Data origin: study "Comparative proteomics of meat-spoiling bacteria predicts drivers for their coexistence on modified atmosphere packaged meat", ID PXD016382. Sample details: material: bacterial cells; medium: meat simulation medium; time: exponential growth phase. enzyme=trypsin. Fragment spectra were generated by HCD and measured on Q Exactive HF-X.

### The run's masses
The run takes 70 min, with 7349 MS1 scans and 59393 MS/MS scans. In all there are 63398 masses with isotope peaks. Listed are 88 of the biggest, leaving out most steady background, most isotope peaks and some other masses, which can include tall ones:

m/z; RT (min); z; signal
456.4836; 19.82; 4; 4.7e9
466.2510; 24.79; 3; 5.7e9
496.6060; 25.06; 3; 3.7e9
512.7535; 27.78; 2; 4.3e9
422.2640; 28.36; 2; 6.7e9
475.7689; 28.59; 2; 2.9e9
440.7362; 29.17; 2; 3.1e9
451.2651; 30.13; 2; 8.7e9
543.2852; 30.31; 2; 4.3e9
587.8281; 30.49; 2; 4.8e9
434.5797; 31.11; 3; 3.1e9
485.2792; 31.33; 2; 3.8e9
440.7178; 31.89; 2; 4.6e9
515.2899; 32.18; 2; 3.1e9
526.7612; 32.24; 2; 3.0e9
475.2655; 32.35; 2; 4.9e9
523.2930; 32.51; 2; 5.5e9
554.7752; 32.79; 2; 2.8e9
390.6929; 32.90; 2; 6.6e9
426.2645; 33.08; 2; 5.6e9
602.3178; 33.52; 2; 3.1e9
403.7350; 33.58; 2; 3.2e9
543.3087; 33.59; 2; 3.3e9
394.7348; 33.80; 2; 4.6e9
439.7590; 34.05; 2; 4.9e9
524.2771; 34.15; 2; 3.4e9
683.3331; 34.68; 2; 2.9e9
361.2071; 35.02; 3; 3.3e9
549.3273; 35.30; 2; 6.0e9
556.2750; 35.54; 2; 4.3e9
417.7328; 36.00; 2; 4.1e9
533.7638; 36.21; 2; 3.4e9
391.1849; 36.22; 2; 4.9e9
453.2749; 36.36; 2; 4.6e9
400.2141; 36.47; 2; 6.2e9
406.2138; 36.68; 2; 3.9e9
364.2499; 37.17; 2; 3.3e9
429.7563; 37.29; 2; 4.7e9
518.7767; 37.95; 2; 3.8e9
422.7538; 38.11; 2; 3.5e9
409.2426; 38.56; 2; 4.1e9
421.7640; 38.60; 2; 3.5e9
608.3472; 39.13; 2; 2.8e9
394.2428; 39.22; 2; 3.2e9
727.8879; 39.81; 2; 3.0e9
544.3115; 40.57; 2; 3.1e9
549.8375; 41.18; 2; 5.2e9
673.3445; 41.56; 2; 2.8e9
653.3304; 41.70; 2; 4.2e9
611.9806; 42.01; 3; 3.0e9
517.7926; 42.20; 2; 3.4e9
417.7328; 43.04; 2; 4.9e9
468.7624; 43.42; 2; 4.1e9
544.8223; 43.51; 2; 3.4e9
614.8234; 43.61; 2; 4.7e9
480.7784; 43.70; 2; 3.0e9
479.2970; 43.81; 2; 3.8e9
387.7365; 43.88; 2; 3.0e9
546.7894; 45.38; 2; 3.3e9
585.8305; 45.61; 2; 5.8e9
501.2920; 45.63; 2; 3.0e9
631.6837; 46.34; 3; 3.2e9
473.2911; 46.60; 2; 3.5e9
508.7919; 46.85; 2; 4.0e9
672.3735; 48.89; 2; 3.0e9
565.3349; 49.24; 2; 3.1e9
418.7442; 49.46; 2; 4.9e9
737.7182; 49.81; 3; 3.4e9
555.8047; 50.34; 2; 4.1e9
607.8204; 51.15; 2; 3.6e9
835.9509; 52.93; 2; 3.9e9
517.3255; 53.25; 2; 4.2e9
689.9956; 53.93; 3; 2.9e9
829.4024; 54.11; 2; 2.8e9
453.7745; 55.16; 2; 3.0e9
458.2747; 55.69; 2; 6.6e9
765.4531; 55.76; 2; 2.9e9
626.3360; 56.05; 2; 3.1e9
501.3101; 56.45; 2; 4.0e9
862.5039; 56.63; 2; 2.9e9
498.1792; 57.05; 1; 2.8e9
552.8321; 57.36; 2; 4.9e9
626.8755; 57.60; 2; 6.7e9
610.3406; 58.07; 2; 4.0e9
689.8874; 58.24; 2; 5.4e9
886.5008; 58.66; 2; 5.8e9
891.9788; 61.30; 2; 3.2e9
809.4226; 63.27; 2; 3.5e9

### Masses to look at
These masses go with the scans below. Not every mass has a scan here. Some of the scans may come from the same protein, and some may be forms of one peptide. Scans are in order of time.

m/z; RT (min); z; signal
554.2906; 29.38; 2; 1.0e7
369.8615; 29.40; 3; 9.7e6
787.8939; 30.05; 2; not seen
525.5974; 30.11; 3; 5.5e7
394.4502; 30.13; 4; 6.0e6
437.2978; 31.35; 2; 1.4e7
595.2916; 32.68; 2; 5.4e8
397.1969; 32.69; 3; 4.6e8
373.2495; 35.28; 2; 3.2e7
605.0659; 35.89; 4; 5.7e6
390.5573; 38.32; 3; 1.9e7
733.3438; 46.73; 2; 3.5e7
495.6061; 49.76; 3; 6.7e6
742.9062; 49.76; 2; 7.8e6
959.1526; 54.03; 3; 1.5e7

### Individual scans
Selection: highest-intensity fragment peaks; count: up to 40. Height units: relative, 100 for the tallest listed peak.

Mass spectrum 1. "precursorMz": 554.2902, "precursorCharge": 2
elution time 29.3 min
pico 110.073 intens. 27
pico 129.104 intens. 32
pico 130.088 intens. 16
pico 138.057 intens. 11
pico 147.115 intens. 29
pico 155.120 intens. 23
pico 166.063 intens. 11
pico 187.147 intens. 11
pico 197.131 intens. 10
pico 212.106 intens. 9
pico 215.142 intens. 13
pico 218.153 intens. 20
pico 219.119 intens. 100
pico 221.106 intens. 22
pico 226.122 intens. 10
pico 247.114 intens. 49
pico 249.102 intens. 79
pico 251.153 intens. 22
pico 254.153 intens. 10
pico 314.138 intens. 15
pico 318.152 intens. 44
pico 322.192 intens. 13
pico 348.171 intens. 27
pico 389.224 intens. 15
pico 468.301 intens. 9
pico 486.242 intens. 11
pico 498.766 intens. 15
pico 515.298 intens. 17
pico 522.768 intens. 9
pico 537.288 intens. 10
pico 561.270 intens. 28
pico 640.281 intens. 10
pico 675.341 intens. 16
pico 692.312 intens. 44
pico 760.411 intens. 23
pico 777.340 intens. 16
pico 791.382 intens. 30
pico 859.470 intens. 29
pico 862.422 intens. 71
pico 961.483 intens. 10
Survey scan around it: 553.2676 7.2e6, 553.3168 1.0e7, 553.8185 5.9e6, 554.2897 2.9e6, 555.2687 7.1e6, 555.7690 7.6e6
Explained peaks: {"b2": 249.102, "b4-H2O++": 247.114, "y1-H2O": 129.104, "y1": 147.115, "y7": 859.470, "b3": 348.171, "imm H": 110.073, "y6": 760.411, "a2": 221.106, "y2": 218.153, "y1-NH3": 130.088, "b6": 777.340, "y8++": 498.766, "int(HIA)": 322.192, "b5": 640.281, "y4": 468.301}
Shortlist:
  (-17.03)-QHVYEHIAK 99%
Protein: CBS domain-containing protein (C122C_1452, A0A9Q3SU42)
Another precursor seems to contribute: M(+15.99)VAVMGDNQK (2+, m/z 554.77): b3 318.152, y5 561.270, y6 692.312, y7 791.382, y8 862.422

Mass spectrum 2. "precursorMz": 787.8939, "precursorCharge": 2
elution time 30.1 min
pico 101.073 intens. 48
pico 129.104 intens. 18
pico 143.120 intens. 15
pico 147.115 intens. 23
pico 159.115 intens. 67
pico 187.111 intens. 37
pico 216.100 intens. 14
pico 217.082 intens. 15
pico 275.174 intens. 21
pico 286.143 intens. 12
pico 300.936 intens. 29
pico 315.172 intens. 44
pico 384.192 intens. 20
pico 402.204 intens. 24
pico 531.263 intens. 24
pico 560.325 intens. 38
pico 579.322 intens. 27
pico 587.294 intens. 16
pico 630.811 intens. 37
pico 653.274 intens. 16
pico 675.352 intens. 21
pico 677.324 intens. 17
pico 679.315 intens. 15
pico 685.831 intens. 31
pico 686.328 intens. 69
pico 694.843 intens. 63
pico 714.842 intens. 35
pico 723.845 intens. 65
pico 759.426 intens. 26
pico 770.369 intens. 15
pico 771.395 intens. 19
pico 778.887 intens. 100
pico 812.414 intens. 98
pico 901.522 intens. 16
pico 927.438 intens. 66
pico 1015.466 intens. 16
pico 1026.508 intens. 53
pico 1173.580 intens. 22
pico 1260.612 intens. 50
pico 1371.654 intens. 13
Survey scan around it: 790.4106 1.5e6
Explained peaks: {"precursor-H2O++": 778.887, "y7": 812.414, "y12-NH3++": 686.328, "a2": 159.115, "y8": 927.438, "y12++": 694.843, "y9": 1026.508, "y11": 1260.612, "imm Q": 101.073, "b3": 315.172, "y5": 560.325, "y11++": 630.811, "b2": 187.111, "b13++": 714.842, "y12-H2O++": 685.831, "b5-H2O": 531.263, "b4": 402.204, "y1": 147.115, "y10": 1173.580, "y3": 275.174, "y6": 675.352, "b4-H2O": 384.192, "y1-H2O": 129.104, "b9": 1015.466, "y10++": 587.294, "b12++": 679.315, "int(QS)": 216.100, "y12-NH3": 1371.654}
Shortlist:
  SVQSFVDHDREGAK 99%
Protein: Phosphate-specific transport system accessory protein PhoU (phoU, A0A9Q3SYP5)

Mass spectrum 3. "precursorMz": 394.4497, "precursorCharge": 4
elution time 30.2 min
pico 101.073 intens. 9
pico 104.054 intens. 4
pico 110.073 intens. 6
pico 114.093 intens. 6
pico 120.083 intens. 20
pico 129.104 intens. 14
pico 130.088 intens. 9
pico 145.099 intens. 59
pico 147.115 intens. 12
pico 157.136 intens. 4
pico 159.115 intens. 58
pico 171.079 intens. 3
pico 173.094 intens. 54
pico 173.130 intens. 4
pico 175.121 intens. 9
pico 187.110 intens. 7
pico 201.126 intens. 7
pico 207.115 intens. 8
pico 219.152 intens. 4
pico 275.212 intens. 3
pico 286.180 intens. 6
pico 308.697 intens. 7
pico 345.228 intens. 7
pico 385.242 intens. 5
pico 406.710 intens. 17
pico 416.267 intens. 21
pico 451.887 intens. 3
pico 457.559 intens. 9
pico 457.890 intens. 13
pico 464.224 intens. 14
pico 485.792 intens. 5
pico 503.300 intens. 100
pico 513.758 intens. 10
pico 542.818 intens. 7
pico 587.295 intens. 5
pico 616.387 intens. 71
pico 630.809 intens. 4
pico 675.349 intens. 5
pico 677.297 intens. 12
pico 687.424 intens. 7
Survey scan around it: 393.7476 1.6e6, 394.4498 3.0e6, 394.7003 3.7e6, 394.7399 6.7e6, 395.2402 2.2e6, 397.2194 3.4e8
The same neutral mass as scan 2, at another charge and at about the same time. Shared peaks include scan 2's b2, y1, y6, y10++ and y11++.
Explained peaks: {"a2": 159.115, "imm F": 120.083, "y7++": 406.710, "y1-H2O": 129.104, "y8++": 464.224, "y1": 147.115, "y9++": 513.758, "imm Q": 101.073, "y1-NH3": 130.088, "y2-NH3": 201.126, "b2": 187.110, "imm H": 110.073, "y10++": 587.295, "y6": 675.349, "y11++": 630.809}
Shortlist:
  SVQSFVDHDREGAK 99%
Protein: Phosphate-specific transport system accessory protein PhoU (phoU, A0A9Q3SYP5)
Another precursor seems to contribute: TAISAVAR (2+, m/z 394.74): b2 173.094, y1 175.121, b3 286.180, y3 345.228, y4 416.267, y5 503.300, y6 616.387, y7 687.424

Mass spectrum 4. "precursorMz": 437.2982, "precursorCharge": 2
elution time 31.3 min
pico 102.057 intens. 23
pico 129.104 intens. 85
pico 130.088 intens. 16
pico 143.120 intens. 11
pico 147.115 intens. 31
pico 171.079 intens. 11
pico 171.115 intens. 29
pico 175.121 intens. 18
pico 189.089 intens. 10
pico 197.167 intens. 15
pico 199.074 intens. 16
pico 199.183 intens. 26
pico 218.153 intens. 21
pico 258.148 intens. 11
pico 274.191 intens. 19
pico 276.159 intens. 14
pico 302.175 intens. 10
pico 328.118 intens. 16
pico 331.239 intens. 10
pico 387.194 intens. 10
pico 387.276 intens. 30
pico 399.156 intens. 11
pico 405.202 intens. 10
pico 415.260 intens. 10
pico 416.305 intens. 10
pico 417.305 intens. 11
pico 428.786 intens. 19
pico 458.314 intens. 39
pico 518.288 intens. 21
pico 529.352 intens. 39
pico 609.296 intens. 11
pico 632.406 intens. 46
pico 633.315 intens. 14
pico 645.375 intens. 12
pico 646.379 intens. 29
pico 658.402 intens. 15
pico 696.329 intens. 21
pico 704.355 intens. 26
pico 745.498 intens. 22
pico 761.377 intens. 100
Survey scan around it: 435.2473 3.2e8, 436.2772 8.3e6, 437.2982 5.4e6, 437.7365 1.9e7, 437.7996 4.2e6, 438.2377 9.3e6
Explained peaks: {"y6": 632.406, "y1": 147.115, "y2": 218.153, "precursor-NH3++": 428.786, "y1-NH3": 130.088, "y3": 331.239}
Shortlist:
  KISTIIAK 99%
Protein: CBS domain-containing protein (C122C_1452, A0A9Q3SU42)

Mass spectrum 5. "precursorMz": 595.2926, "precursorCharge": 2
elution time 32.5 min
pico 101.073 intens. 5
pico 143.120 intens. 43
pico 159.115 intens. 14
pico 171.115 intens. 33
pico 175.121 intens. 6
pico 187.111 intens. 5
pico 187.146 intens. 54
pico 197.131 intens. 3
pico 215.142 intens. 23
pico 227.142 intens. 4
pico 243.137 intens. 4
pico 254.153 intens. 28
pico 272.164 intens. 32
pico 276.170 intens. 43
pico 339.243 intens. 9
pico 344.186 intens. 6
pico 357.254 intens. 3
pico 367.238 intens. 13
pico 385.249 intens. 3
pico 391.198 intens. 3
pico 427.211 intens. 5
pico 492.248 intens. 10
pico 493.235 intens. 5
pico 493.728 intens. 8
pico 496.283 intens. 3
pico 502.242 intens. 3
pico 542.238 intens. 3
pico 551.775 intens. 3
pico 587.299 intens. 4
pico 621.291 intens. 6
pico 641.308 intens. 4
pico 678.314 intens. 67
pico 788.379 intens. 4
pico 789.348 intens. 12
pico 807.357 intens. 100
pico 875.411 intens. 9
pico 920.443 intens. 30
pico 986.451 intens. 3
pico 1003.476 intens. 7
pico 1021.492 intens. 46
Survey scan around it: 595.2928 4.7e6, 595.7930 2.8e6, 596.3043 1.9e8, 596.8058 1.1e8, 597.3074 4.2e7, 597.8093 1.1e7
Relative to scan 2, this peptide measures about 385.20 Da lighter. Recurring here: that scan's b2. Shifted by that mass: scan 2's y5 to 175.121 (y1 here), y7 to 427.211 (y3 here), y8 to 542.238 (y4 here), y9 to 641.308 (y5 here), y10 to 788.379 (y6 here).
Explained peaks: {"a2": 159.115, "y7": 875.411, "y8-NH3++": 493.728, "y8": 1003.476, "y1": 175.121, "imm Q": 101.073, "y3": 427.211, "y8-H2O++": 493.235, "b2": 187.111, "y5": 641.308, "y6": 788.379, "y4": 542.238, "y8++": 502.242, "y9++": 551.775, "y8-NH3": 986.451}
Shortlist:
  SVQSFVDHDR 90%
Protein: Phosphate-specific transport system accessory protein PhoU (phoU, A0A9Q3SYP5)

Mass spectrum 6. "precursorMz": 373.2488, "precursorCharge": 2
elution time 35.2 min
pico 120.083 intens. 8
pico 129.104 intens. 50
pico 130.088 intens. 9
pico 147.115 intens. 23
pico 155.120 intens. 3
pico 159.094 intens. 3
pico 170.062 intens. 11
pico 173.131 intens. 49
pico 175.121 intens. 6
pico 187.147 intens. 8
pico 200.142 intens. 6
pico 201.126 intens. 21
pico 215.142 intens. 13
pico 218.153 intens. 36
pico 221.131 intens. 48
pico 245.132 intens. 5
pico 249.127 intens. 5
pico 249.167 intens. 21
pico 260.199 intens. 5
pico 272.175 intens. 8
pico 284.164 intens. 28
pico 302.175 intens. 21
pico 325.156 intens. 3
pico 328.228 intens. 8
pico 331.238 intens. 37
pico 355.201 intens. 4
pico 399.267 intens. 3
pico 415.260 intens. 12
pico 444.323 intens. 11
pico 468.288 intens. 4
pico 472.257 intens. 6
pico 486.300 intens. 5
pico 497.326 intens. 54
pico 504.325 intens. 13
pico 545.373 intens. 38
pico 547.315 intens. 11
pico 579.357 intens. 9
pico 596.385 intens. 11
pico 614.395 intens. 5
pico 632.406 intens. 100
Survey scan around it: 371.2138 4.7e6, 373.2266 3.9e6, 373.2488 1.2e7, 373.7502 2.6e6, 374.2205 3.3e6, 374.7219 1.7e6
Relative to scan 4, this peptide measures about 128.10 Da lighter. Shared peaks include that scan's y1, y2, y3 and y6.
Explained peaks: {"y6": 632.406, "y1-H2O": 129.104, "a2": 173.131, "y5": 545.373, "y3": 331.238, "y2": 218.153, "b3-H2O": 284.164, "y1": 147.115, "b3": 302.175, "b2": 201.126, "int(TI)": 215.142, "b4": 415.260, "y4": 444.323, "y1-NH3": 130.088, "int(TI-CO)": 187.147, "int(TII)": 328.228, "y2-H2O": 200.142, "y6-H2O": 614.395, "int(TIIA)": 399.267}
Shortlist:
  ISTIIAK 95%
Protein: CBS domain-containing protein (C122C_1452, A0A9Q3SU42)

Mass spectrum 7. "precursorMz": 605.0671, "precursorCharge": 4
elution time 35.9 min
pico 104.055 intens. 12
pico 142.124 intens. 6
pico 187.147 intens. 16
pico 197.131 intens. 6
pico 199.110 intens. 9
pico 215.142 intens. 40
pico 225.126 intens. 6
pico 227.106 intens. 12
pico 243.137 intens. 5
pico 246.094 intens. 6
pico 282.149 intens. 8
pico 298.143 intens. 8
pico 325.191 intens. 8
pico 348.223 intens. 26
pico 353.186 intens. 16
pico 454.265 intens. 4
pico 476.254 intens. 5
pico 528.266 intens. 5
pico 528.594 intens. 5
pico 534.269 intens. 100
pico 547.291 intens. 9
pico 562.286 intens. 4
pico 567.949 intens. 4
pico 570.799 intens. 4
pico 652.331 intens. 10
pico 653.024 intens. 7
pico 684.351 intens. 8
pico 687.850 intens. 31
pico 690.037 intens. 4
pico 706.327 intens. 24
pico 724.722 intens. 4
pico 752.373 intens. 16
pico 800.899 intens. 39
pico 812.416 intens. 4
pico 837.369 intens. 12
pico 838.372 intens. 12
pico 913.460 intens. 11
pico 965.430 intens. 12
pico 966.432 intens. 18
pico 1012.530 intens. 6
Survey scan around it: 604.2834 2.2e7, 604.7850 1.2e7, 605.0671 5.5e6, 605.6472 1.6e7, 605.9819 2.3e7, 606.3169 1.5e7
Explained peaks: {"y6++": 348.223, "imm M": 104.055, "y17+++": 653.024, "b2": 246.094, "y8++": 454.265, "y19+++": 724.722}
Shortlist:
  MNSQTNQQQSHLLPDGRPIPR 60%
Protein: Integral membrane protein (C122C_1390, A0A9Q3XSM8), if the peptide is right
Another precursor seems to contribute: LTPEAYQVTQHAATER (3+, m/z 605.65): b2 215.142, y4 476.254, y5 547.291, y6 684.351, y7 812.416, y8 913.460, y9 1012.530

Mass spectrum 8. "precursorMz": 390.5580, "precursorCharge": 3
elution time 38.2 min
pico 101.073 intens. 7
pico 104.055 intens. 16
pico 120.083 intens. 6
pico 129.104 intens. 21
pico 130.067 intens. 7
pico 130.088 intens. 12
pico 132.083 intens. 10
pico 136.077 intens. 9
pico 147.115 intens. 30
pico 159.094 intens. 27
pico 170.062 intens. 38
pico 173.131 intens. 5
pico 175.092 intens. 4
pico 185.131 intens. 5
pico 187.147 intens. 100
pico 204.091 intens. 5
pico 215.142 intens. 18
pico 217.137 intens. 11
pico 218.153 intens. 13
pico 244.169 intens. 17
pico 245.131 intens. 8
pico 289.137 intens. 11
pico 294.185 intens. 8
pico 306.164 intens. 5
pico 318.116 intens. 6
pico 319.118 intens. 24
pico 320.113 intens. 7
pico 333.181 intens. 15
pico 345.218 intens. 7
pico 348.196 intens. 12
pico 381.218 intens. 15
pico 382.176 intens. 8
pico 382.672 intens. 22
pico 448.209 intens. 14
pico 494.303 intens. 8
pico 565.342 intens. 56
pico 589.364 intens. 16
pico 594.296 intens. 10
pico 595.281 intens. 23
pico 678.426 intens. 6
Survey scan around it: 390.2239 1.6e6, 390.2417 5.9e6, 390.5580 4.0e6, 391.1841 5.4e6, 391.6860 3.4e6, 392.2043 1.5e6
Explained peaks: {"y1": 147.115, "y2": 244.169, "imm M": 104.055, "y1-NH3": 130.088, "a2": 217.137, "b2": 245.131, "y3": 345.218}
Shortlist:
  MLHESLITPK as its M+1 isotope 55%
Protein: CBS domain-containing protein (C122C_1452, A0A9Q3SU42), if the peptide is right

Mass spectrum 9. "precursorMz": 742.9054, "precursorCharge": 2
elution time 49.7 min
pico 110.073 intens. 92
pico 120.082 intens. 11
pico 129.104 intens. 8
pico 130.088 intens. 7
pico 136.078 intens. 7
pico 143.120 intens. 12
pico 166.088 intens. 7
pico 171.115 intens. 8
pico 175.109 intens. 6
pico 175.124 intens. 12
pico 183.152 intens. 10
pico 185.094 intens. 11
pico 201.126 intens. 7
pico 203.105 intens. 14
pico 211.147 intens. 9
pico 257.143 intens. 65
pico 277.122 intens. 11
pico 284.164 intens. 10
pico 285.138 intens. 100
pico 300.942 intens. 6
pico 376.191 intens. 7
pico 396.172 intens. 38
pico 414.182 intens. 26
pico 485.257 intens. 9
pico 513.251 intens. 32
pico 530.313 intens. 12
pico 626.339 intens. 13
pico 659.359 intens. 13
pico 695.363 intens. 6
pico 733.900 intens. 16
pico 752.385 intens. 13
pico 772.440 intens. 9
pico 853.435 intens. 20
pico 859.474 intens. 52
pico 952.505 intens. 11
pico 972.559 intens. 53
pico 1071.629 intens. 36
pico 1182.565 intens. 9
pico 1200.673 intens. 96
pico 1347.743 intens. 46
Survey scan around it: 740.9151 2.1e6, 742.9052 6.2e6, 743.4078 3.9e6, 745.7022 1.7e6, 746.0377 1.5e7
Explained peaks: {"b2": 285.138, "y10": 1200.673, "imm H": 110.073, "a2": 257.143, "y8": 972.559, "y7": 859.474, "y11": 1347.743, "b3-H2O": 396.172, "y9": 1071.629, "b4": 513.251, "b3": 414.182, "precursor-H2O++": 733.900, "b5": 626.339, "y5": 659.359, "y1": 175.124, "y4": 530.313, "imm F": 120.082, "int(FE)": 277.122, "y6": 772.440, "a4": 485.257, "int(IS)": 201.126, "int(FEV)": 376.191, "b6-H2O": 695.363}
Shortlist:
  HFEVISIENLQR 99%
Protein: CBS domain-containing protein (C122C_1452, A0A9Q3SU42)

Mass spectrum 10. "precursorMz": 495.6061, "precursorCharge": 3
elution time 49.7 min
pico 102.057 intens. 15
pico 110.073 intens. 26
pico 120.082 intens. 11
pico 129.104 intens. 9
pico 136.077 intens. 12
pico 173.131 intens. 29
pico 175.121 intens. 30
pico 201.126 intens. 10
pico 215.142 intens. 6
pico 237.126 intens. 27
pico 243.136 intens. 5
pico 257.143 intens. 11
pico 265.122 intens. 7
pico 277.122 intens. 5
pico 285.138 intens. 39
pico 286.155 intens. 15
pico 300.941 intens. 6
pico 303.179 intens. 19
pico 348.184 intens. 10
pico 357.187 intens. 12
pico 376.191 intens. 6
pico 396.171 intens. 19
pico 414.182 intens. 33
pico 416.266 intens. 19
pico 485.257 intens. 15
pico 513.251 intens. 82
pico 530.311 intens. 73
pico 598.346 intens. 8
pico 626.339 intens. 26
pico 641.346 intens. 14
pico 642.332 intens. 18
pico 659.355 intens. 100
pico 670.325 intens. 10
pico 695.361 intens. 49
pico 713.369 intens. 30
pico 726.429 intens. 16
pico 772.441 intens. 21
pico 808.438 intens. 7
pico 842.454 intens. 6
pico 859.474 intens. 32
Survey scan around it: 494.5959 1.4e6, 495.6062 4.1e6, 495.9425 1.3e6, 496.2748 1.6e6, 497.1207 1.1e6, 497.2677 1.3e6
The same neutral mass as scan 9, at another charge and at about the same time. Shared peaks include scan 9's b3, b4, b5, y1, y4, y5, y6 and y7.
Explained peaks: {"y5": 659.355, "b4": 513.251, "y4": 530.311, "b6-H2O": 695.361, "b2": 285.138, "b3": 414.182, "y7": 859.474, "b6": 713.369, "y1": 175.121, "int(IS-CO)": 173.131, "imm H": 110.073, "b5": 626.339, "y6": 772.441, "b3-H2O": 396.171, "y2": 303.179, "y3": 416.266, "y5-NH3": 642.332, "imm E": 102.057, "y2-NH3": 286.155, "a4": 485.257, "y5-H2O": 641.346, "b6++": 357.187, "imm F": 120.082, "a2": 257.143, "b6-H2O++": 348.184, "int(IS)": 201.126, "a5": 598.346, "b7-H2O": 808.438, "y7-NH3": 842.454, "int(FEV)": 376.191, "int(IE-CO)": 215.142, "int(IE)": 243.136, "int(FE)": 277.122}
Shortlist:
  HFEVISIENLQR 99%
Protein: CBS domain-containing protein (C122C_1452, A0A9Q3SU42)

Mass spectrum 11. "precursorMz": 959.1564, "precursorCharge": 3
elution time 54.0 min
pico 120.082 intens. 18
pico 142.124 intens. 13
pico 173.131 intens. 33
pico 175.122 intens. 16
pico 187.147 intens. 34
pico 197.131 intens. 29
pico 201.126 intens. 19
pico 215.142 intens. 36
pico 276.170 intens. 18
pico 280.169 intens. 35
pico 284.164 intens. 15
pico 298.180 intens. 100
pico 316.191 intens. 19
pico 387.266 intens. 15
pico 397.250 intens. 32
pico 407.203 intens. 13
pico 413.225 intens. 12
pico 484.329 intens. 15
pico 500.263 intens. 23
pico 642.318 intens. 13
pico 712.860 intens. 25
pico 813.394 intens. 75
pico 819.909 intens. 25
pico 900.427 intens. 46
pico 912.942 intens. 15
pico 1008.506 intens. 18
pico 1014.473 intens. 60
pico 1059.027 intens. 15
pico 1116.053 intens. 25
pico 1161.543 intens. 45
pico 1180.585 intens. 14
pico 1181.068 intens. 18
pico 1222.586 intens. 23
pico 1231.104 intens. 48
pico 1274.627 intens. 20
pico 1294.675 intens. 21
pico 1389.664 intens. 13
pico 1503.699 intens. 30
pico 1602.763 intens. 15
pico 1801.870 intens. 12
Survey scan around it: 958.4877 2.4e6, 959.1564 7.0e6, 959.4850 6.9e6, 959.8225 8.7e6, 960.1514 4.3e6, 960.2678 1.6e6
Explained peaks: {"b3-H2O": 298.180, "y7": 813.394, "y9": 1014.473, "y22++": 1231.104, "y8": 900.427, "y10": 1161.543, "b2": 215.142, "a2": 187.147, "int(TV-CO)": 173.131, "b4-H2O": 397.250, "y13": 1503.699, "b2-H2O": 197.131, "y20++": 1116.053, "y22-NH3++": 1222.586, "y4": 500.263, "y11": 1274.627, "int(TV)": 201.126, "b3": 316.191, "imm F": 120.082, "y18++": 1008.506, "y2": 276.170, "y1": 175.122, "y19++": 1059.027, "y14": 1602.763, "y21++": 1180.585, "y7++": 407.203, "y12": 1389.664, "y3": 413.225, "y16": 1801.870}
Shortlist:
  LTTVTENTTIAQVNDLFNSPSESHTR 99%
Protein: CBS domain-containing protein (C122C_1452, A0A9Q3SU42)

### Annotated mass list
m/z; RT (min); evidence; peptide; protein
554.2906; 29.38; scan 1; (-17.03)-QHVYEHIAK; CBS domain-containing protein (A0A9Q3SU42)
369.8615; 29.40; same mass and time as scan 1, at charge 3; (-17.03)-QHVYEHIAK; CBS domain-containing protein (A0A9Q3SU42)
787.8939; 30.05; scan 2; SVQSFVDHDREGAK; phoU
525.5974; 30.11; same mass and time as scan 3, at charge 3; SVQSFVDHDREGAK; phoU
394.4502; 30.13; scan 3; SVQSFVDHDREGAK; phoU
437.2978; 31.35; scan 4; KISTIIAK; CBS domain-containing protein (A0A9Q3SU42)
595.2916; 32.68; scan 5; SVQSFVDHDR; phoU
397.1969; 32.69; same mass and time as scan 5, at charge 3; SVQSFVDHDR; phoU
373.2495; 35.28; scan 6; ISTIIAK; CBS domain-containing protein (A0A9Q3SU42)
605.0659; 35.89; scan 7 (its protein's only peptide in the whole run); MNSQTNQQQSHLLPDGRPIPR (uncertain); Integral membrane protein (A0A9Q3XSM8), if the peptide is right (rests on one peptide)
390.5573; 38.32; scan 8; MLHESLITPK as its M+1 isotope (uncertain); CBS domain-containing protein (A0A9Q3SU42), if the peptide is right
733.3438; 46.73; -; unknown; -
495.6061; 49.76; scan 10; HFEVISIENLQR; CBS domain-containing protein (A0A9Q3SU42)
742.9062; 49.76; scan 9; HFEVISIENLQR; CBS domain-containing protein (A0A9Q3SU42)
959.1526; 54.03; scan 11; LTTVTENTTIAQVNDLFNSPSESHTR; CBS domain-containing protein (A0A9Q3SU42)

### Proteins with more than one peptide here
- Scans 1, 4, 6, 9, 10 and 11: 5 peptides of CBS domain-containing protein (C122C_1452, A0A9Q3SU42). These scans cover residues 13-38, 57-65, 151-158 and 201-212 of its 214 residues. Scan 8 may belong here too.
- Scans 2, 3 and 5: 2 peptides of Phosphate-specific transport system accessory protein PhoU (phoU, A0A9Q3SYP5). These scans cover residues 30-43 of its 224 residues.